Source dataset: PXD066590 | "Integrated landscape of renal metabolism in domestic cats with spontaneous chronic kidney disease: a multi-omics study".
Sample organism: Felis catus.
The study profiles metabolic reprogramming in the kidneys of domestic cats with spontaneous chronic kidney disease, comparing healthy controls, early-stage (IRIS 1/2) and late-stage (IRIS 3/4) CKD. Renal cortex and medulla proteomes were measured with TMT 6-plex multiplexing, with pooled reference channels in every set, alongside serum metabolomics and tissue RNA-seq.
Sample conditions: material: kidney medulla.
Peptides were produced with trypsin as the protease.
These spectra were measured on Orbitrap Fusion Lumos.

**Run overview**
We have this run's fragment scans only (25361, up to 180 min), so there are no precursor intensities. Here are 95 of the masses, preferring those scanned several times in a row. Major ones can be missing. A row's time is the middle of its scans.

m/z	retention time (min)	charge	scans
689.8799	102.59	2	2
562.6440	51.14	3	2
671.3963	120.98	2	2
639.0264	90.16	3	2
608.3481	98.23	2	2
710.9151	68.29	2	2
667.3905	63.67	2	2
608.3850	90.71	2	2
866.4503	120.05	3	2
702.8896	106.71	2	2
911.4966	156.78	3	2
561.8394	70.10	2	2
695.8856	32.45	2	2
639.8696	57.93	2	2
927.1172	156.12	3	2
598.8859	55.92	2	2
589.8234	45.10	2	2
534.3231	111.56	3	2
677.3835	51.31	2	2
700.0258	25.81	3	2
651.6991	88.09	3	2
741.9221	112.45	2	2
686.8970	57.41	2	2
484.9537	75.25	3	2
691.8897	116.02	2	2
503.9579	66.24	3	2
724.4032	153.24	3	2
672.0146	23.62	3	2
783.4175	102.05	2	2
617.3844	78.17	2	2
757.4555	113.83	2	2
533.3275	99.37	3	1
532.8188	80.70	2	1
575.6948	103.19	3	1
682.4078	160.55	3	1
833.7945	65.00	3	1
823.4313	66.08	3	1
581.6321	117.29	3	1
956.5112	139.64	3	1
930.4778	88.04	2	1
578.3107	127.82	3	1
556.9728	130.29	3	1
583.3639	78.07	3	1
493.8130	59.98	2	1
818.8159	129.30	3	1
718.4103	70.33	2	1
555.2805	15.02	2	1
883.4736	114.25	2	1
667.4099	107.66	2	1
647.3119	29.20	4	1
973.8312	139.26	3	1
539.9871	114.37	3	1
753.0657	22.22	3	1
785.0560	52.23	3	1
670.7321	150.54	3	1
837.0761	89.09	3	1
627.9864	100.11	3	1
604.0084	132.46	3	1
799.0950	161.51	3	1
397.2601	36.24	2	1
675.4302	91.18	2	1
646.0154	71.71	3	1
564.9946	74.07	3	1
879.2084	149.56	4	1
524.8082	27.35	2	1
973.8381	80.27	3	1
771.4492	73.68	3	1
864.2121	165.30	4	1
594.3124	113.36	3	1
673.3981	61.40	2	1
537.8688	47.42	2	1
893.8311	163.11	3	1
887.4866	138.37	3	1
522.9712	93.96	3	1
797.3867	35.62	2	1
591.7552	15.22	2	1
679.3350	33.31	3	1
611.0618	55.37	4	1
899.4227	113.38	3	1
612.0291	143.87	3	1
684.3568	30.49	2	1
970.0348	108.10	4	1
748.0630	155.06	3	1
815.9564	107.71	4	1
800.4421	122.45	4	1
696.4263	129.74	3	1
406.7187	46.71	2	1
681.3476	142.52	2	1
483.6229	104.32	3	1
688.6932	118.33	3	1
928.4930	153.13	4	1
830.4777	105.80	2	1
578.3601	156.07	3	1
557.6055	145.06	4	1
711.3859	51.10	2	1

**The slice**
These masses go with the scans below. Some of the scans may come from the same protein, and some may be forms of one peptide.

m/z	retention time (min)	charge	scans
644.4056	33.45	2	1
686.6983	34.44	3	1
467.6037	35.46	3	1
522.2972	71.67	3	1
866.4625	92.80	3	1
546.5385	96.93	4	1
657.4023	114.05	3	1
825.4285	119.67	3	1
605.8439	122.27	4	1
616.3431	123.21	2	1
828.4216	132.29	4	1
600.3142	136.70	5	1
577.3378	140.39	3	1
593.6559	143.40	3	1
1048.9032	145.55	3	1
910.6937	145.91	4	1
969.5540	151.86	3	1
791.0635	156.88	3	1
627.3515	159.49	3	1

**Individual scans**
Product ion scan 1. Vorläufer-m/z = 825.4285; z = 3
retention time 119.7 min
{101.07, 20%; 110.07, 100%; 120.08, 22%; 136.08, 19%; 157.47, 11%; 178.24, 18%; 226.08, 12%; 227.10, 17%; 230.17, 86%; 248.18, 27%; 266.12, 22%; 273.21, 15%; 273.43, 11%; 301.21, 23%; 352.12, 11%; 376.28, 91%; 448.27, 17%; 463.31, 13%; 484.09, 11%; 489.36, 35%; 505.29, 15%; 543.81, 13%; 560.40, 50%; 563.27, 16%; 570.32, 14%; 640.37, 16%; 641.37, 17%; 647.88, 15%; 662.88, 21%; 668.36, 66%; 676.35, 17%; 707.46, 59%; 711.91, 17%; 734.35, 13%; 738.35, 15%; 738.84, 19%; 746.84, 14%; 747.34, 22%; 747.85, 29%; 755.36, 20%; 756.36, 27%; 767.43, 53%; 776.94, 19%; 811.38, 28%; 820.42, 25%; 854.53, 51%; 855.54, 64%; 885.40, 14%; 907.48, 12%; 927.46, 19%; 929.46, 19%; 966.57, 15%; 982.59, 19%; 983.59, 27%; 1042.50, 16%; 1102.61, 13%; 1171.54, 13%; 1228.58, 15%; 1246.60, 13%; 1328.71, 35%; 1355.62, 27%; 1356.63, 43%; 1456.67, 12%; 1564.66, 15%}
Best match: [+229.1629]-AFGYVC[+57.0215]GGEGQHQFFAIK[+229.1629] [0.99]
Source protein: PID domain-containing protein (DAB2, A0ABI8A4X8)
Peaks accounted for:
376.28,y1
489.36,y2
560.40,y3
707.46,y4
854.53,y5
982.59,y6
301.21,b1
448.27,b2
505.29,b3
668.36,b4
767.43,b5
927.46,b6
1355.62,b11
746.84,b12^2
1102.61,y7-NH3
273.21,a1
640.37,a4
266.12,QH internal
101.07,immonium Q
110.07,immonium H
120.08,immonium F
136.08,immonium Y
230.17,whole tag
747.34,b12^2+i
747.85,b12^2+2i
1356.63,b11+i

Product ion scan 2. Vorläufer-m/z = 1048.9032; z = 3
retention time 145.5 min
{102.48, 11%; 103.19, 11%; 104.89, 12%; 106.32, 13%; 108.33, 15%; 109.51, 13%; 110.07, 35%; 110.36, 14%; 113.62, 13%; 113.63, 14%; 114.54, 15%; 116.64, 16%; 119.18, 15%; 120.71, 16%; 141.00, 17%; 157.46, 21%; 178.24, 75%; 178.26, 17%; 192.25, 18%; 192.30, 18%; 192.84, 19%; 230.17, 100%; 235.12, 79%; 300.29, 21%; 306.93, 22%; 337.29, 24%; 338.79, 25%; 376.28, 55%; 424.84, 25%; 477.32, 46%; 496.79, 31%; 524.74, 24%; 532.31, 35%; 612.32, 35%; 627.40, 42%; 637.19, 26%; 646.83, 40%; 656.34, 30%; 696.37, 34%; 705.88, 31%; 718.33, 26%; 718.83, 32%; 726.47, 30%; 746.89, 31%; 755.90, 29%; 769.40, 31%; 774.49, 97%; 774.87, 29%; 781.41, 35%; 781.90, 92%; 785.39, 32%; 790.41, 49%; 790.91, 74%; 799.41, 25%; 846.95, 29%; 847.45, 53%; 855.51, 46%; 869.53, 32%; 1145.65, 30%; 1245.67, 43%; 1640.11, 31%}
Best match: [+229.1629]-GLQVVEHAC[+57.0215]SVTSLLLGETM[+15.9949]PSITK[+229.1629] [0.90]
Source protein: methylmalonate-semialdehyde dehydrogenase (CoA acylating) (ALDH6A1, A0ABI8AAA9)
Peaks accounted for:
376.28,y1
477.32,y2
774.49,y5
627.40,b4
726.47,b5
855.51,b6
496.79,b7^2
532.31,b8^2
612.32,b9^2
755.90,b12^2
799.41,b13^2
646.83,b10-H2O^2
696.37,b11-H2O^2
746.89,b12-H2O^2
790.41,b13-H2O^2
846.95,b14-H2O^2
847.45,b14-NH3^2
110.07,immonium H
230.17,whole tag
790.91,b13-H2O^2+i

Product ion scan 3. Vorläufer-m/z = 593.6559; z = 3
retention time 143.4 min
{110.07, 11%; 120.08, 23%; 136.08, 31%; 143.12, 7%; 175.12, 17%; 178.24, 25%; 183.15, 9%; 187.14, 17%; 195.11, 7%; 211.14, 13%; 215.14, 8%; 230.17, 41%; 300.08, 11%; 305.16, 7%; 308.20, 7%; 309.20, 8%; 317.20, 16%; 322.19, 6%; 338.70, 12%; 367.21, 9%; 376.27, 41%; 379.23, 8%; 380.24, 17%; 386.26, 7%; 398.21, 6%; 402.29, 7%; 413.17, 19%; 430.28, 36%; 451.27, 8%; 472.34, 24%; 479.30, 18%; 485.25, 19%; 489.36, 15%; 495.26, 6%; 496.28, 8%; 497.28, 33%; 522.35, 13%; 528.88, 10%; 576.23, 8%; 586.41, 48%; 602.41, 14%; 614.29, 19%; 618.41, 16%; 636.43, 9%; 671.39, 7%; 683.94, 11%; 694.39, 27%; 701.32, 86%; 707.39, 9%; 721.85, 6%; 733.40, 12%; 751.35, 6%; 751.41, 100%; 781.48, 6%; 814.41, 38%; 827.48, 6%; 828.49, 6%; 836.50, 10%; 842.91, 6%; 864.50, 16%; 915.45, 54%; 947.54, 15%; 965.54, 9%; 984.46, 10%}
Best match: [+229.1629]-SIYTGITLSEYFR [0.99]
Source protein: V-type proton ATPase catalytic subunit A (ATP6V1A, A0ABI7XGE4)
Peaks accounted for:
175.12,y1
322.19,y2
485.25,y3
614.29,y4
701.32,y5
814.41,y6
915.45,y7
317.20,b1
430.28,b2
694.39,b4
751.41,b5
864.50,b6
965.54,b7
305.16,y2-NH3
733.40,b5-H2O
947.54,b7-H2O
402.29,a2
836.50,a6
187.14,IT-CO internal
215.14,IT internal
120.08,immonium F
136.08,immonium Y
230.17,whole tag

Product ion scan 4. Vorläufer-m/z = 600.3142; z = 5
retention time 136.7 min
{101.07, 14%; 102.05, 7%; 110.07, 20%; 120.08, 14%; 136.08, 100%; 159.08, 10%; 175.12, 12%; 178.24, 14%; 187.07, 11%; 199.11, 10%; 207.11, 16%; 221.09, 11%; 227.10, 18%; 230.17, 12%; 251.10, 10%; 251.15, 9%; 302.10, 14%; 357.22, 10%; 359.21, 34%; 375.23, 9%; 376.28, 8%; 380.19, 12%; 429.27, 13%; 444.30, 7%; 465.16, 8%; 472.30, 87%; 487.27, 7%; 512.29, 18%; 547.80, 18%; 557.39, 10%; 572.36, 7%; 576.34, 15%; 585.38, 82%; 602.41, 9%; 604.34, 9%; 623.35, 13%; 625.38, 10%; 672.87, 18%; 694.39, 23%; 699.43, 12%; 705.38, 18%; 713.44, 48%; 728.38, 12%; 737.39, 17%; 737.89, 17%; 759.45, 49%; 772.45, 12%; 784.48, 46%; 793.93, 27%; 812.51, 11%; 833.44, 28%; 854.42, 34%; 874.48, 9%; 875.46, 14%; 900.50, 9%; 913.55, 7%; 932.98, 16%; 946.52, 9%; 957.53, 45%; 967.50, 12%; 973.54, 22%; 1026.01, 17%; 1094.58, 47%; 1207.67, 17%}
Best match: [+229.1629]-ELLQAYGEDYIEHLHGQFLHSLR [0.99]
Source protein: 11-beta-hydroxysteroid dehydrogenase type 2 (HSD11B2, A0ABI7W842)
Peaks accounted for:
175.12,y1
375.23,y3
512.29,y4
625.38,y5
772.45,y6
900.50,y7
957.53,y8
1094.58,y9
547.80,y9^2
1207.67,y10
604.34,y10^2
672.87,y11^2
737.39,y12^2
793.93,y13^2
875.46,y14^2
932.98,y15^2
1026.01,y17^2
359.21,b1
472.30,b2
585.38,b3
713.44,b4
784.48,b5
357.22,y3-H2O
728.38,y12-H2O^2
444.30,a2
557.39,a3
159.08,GE-CO internal
187.07,GE internal
221.09,YG internal
251.15,HL internal
302.10,GED internal
380.19,IEH internal
465.16,YGED internal
101.07,immonium Q
102.05,immonium E
110.07,immonium H
120.08,immonium F
136.08,immonium Y
230.17,whole tag
737.89,y12^2+i

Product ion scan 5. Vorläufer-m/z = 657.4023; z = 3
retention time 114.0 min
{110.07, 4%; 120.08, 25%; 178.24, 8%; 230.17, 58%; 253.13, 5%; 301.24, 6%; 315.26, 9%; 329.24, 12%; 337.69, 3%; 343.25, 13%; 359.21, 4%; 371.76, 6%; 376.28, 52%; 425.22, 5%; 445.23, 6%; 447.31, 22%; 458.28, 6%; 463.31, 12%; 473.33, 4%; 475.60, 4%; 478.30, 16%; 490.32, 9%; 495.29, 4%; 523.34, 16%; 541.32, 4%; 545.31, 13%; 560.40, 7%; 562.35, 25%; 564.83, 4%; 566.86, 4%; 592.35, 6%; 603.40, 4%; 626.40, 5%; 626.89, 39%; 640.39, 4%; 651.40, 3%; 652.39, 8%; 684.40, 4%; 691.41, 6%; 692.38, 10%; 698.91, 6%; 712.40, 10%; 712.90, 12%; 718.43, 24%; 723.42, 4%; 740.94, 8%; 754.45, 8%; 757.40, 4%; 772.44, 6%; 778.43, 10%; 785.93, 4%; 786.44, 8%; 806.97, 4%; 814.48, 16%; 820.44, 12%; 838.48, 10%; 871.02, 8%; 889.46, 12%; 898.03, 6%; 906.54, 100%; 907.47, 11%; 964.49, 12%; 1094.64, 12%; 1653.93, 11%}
Best match: [+229.1629]-LFIDGK[+229.1629]FVESK[+229.1629] [0.99]
Source protein: methylmalonate-semialdehyde dehydrogenase (CoA acylating) (ALDH6A1, A0ABI8AAA9)
Peaks accounted for:
376.28,y1
463.31,y2
592.35,y3
838.48,y5
626.89,y7^2
684.40,y8^2
740.94,y9^2
814.48,y10^2
343.25,b1
490.32,b2
603.40,b3
718.43,b4
566.86,b6^2
640.39,b7^2
754.45,b9^2
315.26,a1
651.40,precursor-H2O^3
562.35,GK[+229.1629]F internal
120.08,immonium F
230.17,whole tag

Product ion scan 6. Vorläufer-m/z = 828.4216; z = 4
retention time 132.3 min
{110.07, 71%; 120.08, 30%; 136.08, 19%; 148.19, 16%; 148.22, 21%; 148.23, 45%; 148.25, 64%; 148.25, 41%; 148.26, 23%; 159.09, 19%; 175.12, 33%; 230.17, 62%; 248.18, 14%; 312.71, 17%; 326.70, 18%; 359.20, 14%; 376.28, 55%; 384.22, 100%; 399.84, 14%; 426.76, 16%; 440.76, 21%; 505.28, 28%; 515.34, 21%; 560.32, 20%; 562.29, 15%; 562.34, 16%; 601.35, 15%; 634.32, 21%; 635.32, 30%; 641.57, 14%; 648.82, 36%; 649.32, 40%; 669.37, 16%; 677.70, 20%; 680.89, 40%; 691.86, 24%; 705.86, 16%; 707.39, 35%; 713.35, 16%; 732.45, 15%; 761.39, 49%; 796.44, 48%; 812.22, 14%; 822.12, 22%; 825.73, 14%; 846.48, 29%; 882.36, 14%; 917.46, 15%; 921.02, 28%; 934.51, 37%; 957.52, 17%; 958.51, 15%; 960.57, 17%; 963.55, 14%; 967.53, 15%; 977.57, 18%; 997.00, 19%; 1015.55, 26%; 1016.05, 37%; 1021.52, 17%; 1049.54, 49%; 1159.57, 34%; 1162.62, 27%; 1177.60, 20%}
Best match: [+229.1629]-VVSHDLEEETGLHTGWIQN[+0.9840]GGLFIASNR isolated at M+1 [0.90]
Source protein: Sarcosine dehydrogenase (SARDH, A0ABI7VTS0)
Peaks accounted for:
175.12,y1
560.32,y5
707.39,y6
934.51,y9
1049.54,y10
1177.60,y11
515.34,b3
326.70,b4^2
384.22,b5^2
440.76,b6^2
505.28,b7^2
634.32,b9^2
713.35,b11^2
917.46,b15^2
110.07,immonium H
120.08,immonium F
159.09,immonium W
230.17,whole tag

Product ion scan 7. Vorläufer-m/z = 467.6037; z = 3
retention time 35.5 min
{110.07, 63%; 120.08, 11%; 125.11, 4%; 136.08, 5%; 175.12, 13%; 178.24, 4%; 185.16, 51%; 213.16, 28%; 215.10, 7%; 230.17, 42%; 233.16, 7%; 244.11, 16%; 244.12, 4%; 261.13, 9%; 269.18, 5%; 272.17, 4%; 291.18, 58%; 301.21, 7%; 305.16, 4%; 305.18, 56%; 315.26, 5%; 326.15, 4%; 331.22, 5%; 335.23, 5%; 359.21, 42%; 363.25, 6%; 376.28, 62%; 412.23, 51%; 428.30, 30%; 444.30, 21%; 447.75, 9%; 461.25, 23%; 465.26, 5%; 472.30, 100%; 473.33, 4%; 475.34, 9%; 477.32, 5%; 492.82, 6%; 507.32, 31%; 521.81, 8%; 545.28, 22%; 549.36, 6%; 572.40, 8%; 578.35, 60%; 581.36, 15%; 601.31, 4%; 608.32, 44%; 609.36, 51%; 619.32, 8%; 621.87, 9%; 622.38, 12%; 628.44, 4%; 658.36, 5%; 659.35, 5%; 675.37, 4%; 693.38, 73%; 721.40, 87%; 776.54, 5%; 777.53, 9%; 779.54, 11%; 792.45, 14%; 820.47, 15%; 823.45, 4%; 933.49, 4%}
Best match: [+229.1629]-EIHVDAMK[+229.1629] [0.99]
Source protein: Deoxynucleoside triphosphate triphosphohydrolase SAMHD1 (SAMHD1, M3WHZ0)
Peaks accounted for:
376.28,y1
507.32,y2
578.35,y3
693.38,y4
792.45,y5
465.26,y6^2
359.21,b1
472.30,b2
609.36,b3
305.18,b3^2
823.45,b5
412.23,b5^2
447.75,b6^2
675.37,y4-H2O
331.22,a1
444.30,a2
581.36,a3
215.10,VD internal
110.07,immonium H
230.17,whole tag

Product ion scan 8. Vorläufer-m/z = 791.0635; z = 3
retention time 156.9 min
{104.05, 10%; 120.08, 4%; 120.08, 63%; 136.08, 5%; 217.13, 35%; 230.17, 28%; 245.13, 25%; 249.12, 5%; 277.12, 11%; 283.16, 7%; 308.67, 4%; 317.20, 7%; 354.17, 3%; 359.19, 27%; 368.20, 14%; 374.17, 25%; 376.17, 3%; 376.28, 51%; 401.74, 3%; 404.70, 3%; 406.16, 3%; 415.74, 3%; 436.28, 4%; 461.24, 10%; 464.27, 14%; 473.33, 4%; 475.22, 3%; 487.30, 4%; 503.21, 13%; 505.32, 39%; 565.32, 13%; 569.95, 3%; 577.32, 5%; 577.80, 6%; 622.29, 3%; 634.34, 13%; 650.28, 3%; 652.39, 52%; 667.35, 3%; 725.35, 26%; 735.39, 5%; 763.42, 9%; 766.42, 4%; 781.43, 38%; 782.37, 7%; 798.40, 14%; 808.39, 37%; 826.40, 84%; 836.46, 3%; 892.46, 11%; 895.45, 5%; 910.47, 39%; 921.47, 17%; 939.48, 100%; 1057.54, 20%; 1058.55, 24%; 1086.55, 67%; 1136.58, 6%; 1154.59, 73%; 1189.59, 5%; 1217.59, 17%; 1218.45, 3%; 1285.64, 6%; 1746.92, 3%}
Best match: [+229.1629]-SFTC[+57.0215]TLFMPFEEFEK[+229.1629] [0.99]
Source protein: Kynurenine 3-monooxygenase (KMO, A0ABI7WF44)
Peaks accounted for:
376.28,y1
505.32,y2
652.39,y3
781.43,y4
910.47,y5
1057.54,y6
1154.59,y7
577.80,y7^2
1285.64,y8
317.20,b1
464.27,b2
565.32,b3
725.35,b4
826.40,b5
939.48,b6
1086.55,b7
1217.59,b8
487.30,y2-H2O
763.42,y4-H2O
892.46,y5-H2O
1136.58,y7-H2O
808.39,b5-H2O
921.47,b6-H2O
436.28,a2
798.40,a5
1058.55,a7
1189.59,a8
217.13,PF-CO internal
245.13,PF internal
249.12,FT internal
277.12,FE internal
374.17,PFE internal
376.17,FMP internal
406.16,FEE internal
503.21,PFEE internal
650.28,PFEEF internal
104.05,immonium M
120.08,immonium F
230.17,whole tag

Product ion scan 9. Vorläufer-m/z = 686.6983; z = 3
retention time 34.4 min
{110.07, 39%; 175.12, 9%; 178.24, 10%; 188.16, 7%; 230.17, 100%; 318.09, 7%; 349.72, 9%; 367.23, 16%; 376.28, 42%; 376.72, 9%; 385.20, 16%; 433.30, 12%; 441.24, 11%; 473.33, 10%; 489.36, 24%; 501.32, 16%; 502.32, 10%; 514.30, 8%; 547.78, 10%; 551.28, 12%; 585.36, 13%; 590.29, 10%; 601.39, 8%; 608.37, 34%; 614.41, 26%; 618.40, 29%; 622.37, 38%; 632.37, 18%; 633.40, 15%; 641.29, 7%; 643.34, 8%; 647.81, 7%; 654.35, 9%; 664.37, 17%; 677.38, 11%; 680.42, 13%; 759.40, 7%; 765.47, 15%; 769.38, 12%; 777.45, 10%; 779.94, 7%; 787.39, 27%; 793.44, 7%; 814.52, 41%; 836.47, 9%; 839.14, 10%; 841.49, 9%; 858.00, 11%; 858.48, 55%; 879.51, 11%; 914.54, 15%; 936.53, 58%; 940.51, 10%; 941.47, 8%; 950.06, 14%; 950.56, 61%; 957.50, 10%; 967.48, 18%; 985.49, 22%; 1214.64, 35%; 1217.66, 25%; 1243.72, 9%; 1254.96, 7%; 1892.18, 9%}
Best match: [+229.1629]-HFEGSPTHGNFELK[+229.1629] [0.99]
Source protein: Prostaglandin reductase 1 (PTGR1, A0ABI7WHF4)
Peaks accounted for:
376.28,y1
489.36,y2
618.40,y3
765.47,y4
879.51,y5
936.53,y6
367.23,b1
514.30,b2
643.34,b3
787.39,b5
985.49,b7
590.29,b9^2
769.38,b5-H2O
385.20,b5-H2O^2
967.48,b7-H2O
957.50,a7
110.07,immonium H
230.17,whole tag

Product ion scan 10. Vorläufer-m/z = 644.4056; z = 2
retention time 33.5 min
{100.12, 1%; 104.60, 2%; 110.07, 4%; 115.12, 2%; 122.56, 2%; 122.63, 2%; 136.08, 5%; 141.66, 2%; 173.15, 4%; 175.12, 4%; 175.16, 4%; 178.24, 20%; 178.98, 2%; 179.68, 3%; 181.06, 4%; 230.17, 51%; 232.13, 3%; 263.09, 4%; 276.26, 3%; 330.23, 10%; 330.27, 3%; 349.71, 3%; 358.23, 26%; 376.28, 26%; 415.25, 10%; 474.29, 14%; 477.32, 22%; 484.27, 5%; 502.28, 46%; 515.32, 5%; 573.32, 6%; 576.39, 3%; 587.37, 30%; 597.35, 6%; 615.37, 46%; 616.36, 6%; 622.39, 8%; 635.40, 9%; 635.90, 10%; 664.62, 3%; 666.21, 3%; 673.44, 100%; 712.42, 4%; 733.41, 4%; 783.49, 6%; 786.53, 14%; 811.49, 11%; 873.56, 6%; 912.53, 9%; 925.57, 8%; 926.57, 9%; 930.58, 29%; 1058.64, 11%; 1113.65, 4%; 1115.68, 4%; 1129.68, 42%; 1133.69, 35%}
Best match: [+229.1629]-QGSLPVTK[+229.1629] [0.99]
Source protein: PID domain-containing protein (DAB2, A0ABI8A4X8)
Peaks accounted for:
376.28,y1
477.32,y2
576.39,y3
673.44,y4
786.53,y5
873.56,y6
930.58,y7
358.23,b1
415.25,b2
502.28,b3
615.37,b4
712.42,b5
811.49,b6
912.53,b7
484.27,b3-H2O
597.35,b4-H2O
330.23,a1
474.29,a3
587.37,a4
783.49,a6
635.40,precursor-H2O^2
635.90,precursor-NH3^2
230.17,whole tag

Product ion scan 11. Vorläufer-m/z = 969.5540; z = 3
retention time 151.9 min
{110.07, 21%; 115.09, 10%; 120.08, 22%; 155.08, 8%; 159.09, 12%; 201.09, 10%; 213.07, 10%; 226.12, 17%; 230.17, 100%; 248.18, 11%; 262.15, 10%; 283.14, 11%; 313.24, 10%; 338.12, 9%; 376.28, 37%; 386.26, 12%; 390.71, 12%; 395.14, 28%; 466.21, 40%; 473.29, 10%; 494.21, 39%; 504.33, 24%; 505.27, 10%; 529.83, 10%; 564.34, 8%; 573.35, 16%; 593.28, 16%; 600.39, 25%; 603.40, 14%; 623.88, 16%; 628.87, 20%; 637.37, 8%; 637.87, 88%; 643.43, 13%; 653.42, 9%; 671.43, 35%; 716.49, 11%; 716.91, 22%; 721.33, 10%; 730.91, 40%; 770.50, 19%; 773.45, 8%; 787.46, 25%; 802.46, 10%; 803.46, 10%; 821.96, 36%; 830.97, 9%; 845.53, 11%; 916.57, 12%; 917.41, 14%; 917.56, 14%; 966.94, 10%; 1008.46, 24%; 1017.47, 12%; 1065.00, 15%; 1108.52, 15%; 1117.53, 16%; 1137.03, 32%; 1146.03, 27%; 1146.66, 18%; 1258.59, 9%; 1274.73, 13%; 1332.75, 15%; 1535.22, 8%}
Best match: [+229.1629]-K[+229.1629]EAASLSEWLSVTEAELVQK[+229.1629] isolated at M+1 [0.99]
Source protein: Utrophin (UTRN, A0ABI7X2K6)
Peaks accounted for:
376.28,y1
504.33,y2
603.40,y3
716.49,y4
845.53,y5
916.57,y6
1146.66,y8
1332.75,y10
473.29,b5^2
529.83,b6^2
573.35,b7^2
1274.73,b8
637.87,b8^2
730.91,b9^2
787.46,b10^2
830.97,b11^2
564.34,b7-H2O^2
628.87,b8-H2O^2
821.96,b11-H2O^2
159.09,immonium W
230.17,whole tag
917.56,y6+i

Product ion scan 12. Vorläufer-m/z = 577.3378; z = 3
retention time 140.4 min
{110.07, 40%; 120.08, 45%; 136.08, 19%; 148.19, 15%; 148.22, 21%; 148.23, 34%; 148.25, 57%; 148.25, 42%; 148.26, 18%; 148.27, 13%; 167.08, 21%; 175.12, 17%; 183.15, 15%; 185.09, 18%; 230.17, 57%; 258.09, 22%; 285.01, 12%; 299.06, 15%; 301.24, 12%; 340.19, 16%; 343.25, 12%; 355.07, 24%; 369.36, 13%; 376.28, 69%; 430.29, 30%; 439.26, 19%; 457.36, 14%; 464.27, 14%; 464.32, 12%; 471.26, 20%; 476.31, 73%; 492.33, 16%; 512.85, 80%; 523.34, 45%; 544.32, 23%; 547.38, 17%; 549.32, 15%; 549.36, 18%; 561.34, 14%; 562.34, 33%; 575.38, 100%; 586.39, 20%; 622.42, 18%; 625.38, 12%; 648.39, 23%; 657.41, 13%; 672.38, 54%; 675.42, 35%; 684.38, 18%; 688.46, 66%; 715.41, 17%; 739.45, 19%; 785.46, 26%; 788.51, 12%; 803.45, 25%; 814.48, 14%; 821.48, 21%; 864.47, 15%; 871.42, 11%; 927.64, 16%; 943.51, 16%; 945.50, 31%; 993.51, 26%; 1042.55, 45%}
Best match: [+229.1629]-VFVLPC[+57.0215]IQQIQR [0.99]
Source protein: Flotillin (FLOT1, A0ABI8A189)
Peaks accounted for:
175.12,y1
544.32,y4
672.38,y5
785.46,y6
945.50,y7
1042.55,y8
476.31,b2
575.38,b3
688.46,b4
301.24,a1
547.38,a3
120.08,immonium F
230.17,whole tag

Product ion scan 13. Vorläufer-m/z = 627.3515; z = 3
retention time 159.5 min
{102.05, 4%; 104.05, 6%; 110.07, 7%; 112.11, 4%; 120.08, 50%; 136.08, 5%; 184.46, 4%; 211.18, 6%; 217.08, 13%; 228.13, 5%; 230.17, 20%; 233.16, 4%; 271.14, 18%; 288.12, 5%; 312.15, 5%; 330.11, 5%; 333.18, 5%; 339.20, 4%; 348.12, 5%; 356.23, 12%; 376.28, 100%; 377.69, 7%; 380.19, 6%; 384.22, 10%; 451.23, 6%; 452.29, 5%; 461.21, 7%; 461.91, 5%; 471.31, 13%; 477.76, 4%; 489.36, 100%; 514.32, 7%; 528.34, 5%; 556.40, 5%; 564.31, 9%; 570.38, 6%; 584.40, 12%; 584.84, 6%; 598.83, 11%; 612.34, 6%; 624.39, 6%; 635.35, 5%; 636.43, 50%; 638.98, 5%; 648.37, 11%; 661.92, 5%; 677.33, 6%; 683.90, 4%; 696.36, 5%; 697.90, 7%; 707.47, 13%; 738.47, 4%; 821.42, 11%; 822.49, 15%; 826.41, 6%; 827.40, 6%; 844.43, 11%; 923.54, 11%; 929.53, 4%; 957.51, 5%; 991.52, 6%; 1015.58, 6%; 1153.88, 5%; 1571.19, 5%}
Best match: VGNIIDTMITDAFLK[+229.1629] [0.99]
Source protein: Deoxynucleoside triphosphate triphosphohydrolase SAMHD1 (SAMHD1, M3WHZ0)
Peaks accounted for:
376.28,y1
489.36,y2
636.43,y3
707.47,y4
822.49,y5
923.54,y6
271.14,b3
384.22,b4
612.34,b6
844.43,b8
957.51,b9
696.36,b7-NH3
826.41,b8-H2O
827.40,b8-NH3
356.23,a4
217.08,DT internal
228.13,NI internal
288.12,TDA internal
330.11,DTM-H2O internal
348.12,DTM internal
461.21,IDTM internal
104.05,immonium M
120.08,immonium F
230.17,whole tag

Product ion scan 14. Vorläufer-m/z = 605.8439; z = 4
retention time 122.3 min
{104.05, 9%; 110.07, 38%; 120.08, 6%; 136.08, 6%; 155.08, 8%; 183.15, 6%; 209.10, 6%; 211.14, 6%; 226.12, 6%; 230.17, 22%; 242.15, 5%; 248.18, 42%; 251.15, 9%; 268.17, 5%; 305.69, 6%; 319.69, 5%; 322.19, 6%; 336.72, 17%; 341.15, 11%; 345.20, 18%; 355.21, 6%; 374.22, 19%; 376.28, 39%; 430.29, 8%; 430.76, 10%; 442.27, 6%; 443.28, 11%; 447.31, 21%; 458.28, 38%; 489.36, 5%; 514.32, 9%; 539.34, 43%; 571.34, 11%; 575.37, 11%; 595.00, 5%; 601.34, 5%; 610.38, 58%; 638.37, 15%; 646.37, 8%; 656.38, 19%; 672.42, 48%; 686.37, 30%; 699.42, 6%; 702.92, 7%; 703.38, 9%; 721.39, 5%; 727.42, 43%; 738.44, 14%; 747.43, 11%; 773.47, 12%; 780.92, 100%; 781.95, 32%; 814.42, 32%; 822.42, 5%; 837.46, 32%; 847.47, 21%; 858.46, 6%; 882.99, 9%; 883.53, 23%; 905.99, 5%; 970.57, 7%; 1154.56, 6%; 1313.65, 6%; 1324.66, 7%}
Best match: [+229.1629]-VNAGDQPGADLGPLITPQAK[+229.1629] [0.99]
Source protein: methylmalonate-semialdehyde dehydrogenase (CoA acylating) (ALDH6A1, A0ABI8AAA9)
Peaks accounted for:
376.28,y1
447.31,y2
575.37,y3
672.42,y4
336.72,y4^2
773.47,y5
443.28,b2
514.32,b3
571.34,b4
686.37,b5
814.42,b6
1154.56,b10
1324.66,b12
430.29,y2-NH3
601.34,precursor-H2O^4
226.12,PGA internal
268.17,LGP internal
341.15,DQP internal
230.17,whole tag

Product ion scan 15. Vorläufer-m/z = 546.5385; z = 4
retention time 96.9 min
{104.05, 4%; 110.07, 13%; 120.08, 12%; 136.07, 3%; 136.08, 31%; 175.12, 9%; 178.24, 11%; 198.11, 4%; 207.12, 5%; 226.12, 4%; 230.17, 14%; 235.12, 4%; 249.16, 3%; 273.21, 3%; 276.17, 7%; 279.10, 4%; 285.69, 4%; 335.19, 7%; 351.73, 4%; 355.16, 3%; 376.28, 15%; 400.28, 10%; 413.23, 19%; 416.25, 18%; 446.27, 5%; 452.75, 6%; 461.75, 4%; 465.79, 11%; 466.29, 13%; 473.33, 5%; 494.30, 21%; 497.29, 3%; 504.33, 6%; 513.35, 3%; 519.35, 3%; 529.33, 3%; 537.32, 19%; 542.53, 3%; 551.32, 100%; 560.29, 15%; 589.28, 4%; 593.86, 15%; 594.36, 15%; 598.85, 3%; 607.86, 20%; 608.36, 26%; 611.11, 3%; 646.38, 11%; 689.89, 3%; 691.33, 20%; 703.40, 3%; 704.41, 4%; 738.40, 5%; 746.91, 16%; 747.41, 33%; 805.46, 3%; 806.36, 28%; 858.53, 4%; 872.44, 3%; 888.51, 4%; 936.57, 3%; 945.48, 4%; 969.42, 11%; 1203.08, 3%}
Best match: [+229.1629]-DK[+229.1629]EVGNLYDMFHTR [0.99]
Source protein: Deoxynucleoside triphosphate triphosphohydrolase SAMHD1 (SAMHD1, M3WHZ0)
Peaks accounted for:
175.12,y1
276.17,y2
413.23,y3
207.12,y3^2
560.29,y4
691.33,y5
806.36,y6
969.42,y7
351.73,b2^2
416.25,b3^2
465.79,b4^2
494.30,b5^2
551.32,b6^2
607.86,b7^2
746.91,b9^2
198.11,y3-H2O^2
598.85,b7-H2O^2
945.48,b12-H2O^2
279.10,YD internal
104.05,immonium M
110.07,immonium H
120.08,immonium F
136.08,immonium Y
230.17,whole tag
608.36,b7^2+i

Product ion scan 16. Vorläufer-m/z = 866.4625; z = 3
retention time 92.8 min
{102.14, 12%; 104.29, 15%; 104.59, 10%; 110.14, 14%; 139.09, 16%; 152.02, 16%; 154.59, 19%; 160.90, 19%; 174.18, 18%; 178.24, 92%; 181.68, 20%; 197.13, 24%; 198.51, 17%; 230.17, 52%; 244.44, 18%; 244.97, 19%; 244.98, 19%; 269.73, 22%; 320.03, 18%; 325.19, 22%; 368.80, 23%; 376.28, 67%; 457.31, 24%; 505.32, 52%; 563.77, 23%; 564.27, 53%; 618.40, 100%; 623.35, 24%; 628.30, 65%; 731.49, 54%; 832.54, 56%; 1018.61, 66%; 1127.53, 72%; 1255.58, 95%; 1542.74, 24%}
Best match: [+229.1629]-HQQSTNSDQPVQWTLLEK[+229.1629] [0.99]
Source protein: CD99 molecule (Xg blood group) (CD99, A0ABI7VVC1)
Peaks accounted for:
376.28,y1
505.32,y2
618.40,y3
731.49,y4
832.54,y5
1018.61,y6
623.35,b3
1127.53,b8
564.27,b8^2
1255.58,b9
628.30,b9^2
197.13,PV internal
325.19,QPV internal
230.17,whole tag

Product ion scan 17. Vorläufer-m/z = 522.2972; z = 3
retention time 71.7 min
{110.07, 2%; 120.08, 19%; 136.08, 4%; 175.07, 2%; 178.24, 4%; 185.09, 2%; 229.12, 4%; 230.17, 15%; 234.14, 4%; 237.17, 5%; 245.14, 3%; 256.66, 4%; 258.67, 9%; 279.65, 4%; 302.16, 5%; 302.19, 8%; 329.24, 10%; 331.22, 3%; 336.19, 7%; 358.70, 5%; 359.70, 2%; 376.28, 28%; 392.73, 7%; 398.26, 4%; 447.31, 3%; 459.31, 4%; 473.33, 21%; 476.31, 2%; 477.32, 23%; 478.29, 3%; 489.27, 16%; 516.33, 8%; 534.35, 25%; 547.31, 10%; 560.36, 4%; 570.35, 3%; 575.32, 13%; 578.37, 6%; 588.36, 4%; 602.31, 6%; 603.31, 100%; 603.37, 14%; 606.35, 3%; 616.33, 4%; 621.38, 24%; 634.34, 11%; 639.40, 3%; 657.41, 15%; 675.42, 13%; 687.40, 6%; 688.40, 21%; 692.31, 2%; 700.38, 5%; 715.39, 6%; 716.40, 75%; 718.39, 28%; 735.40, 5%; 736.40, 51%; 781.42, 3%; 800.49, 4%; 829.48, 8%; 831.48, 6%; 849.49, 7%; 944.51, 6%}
Best match: [+229.1629]-VC[+57.0215]NLIDSGTK[+229.1629] [0.99]
Source protein: methylmalonate-semialdehyde dehydrogenase (CoA acylating) (ALDH6A1, A0ABI8AAA9)
Peaks accounted for:
376.28,y1
477.32,y2
534.35,y3
621.38,y4
736.40,y5
849.49,y6
329.24,b1
489.27,b2
603.31,b3
716.40,b4
829.48,b5
944.51,b6
459.31,y2-H2O
516.33,y3-H2O
258.67,y3-H2O^2
603.37,y4-H2O
302.19,y4-H2O^2
718.39,y5-H2O
359.70,y5-H2O^2
831.48,y6-H2O
575.32,a3
688.40,a4
229.12,ID internal
230.17,whole tag

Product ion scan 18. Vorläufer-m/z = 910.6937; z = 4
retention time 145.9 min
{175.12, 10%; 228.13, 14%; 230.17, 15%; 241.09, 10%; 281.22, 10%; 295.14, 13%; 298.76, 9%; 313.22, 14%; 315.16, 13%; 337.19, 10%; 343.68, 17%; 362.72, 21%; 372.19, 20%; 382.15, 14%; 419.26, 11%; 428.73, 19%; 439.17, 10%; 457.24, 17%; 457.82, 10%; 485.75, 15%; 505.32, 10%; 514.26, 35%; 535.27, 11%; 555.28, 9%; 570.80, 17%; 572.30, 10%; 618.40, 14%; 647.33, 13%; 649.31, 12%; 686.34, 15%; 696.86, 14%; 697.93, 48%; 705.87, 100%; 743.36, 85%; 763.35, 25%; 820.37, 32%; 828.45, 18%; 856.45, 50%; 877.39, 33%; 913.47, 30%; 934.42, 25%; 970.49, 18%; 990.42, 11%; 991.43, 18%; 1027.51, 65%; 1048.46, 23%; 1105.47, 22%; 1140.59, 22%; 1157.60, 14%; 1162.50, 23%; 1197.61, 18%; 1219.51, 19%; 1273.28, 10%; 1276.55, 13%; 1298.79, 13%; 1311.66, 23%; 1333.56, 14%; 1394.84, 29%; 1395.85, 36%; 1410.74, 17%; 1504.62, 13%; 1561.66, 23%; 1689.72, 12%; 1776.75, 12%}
Best match: not identified

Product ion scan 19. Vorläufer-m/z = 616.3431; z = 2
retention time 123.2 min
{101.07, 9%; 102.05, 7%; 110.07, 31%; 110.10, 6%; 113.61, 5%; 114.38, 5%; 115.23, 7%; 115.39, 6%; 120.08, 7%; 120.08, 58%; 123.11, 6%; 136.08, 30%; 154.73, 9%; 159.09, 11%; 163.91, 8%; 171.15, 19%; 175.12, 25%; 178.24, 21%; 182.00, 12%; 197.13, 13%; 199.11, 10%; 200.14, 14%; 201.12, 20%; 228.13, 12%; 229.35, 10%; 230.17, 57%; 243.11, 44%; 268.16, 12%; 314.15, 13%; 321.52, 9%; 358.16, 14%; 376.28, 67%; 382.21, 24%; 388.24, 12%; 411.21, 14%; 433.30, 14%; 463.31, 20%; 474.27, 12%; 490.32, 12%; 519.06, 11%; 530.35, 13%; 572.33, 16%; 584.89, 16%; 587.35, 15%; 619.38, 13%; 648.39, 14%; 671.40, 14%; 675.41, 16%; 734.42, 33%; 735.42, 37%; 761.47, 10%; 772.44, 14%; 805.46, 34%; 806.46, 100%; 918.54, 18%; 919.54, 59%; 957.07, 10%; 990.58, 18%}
Best match: unassigned

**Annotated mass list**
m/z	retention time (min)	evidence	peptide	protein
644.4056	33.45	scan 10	[+229.1629]-QGSLPVTK[+229.1629]	DAB2
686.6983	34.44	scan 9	[+229.1629]-HFEGSPTHGNFELK[+229.1629]	PTGR1
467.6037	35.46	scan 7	[+229.1629]-EIHVDAMK[+229.1629]	SAMHD1
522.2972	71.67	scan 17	[+229.1629]-VC[+57.0215]NLIDSGTK[+229.1629]	ALDH6A1
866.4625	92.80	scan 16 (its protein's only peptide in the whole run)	[+229.1629]-HQQSTNSDQPVQWTLLEK[+229.1629]	CD99 (rests on one peptide)
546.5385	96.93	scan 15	[+229.1629]-DK[+229.1629]EVGNLYDMFHTR	SAMHD1
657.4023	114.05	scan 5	[+229.1629]-LFIDGK[+229.1629]FVESK[+229.1629]	ALDH6A1
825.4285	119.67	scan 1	[+229.1629]-AFGYVC[+57.0215]GGEGQHQFFAIK[+229.1629]	DAB2
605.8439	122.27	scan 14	[+229.1629]-VNAGDQPGADLGPLITPQAK[+229.1629]	ALDH6A1
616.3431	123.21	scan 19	unknown	-
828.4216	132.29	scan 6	[+229.1629]-VVSHDLEEETGLHTGWIQN[+0.9840]GGLFIASNR isolated at M+1	SARDH
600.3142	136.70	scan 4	[+229.1629]-ELLQAYGEDYIEHLHGQFLHSLR	HSD11B2
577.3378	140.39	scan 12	[+229.1629]-VFVLPC[+57.0215]IQQIQR	FLOT1
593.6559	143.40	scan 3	[+229.1629]-SIYTGITLSEYFR	ATP6V1A
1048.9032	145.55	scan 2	[+229.1629]-GLQVVEHAC[+57.0215]SVTSLLLGETM[+15.9949]PSITK[+229.1629]	ALDH6A1
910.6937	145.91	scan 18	unknown	-
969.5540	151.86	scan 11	[+229.1629]-K[+229.1629]EAASLSEWLSVTEAELVQK[+229.1629] isolated at M+1	UTRN
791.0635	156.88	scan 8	[+229.1629]-SFTC[+57.0215]TLFMPFEEFEK[+229.1629]	KMO
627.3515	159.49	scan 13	VGNIIDTMITDAFLK[+229.1629]	SAMHD1

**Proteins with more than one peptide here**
- Scans 1 and 10: 2 peptides of PID domain-containing protein (DAB2, A0ABI8A4X8). These scans cover residues 133-150 and 721-728 of its 769 residues.
- Scans 2, 5, 14 and 17: 4 peptides of methylmalonate-semialdehyde dehydrogenase (CoA acylating) (ALDH6A1, A0ABI8AAA9). These scans cover residues 77-87, 176-200, 380-399 and 402-411 of its 570 residues.
- Scans 7, 13 and 15: 3 peptides of Deoxynucleoside triphosphate triphosphohydrolase SAMHD1 (SAMHD1, M3WHZ0). These scans cover residues 109-116, 353-366 and 378-392 of its 627 residues.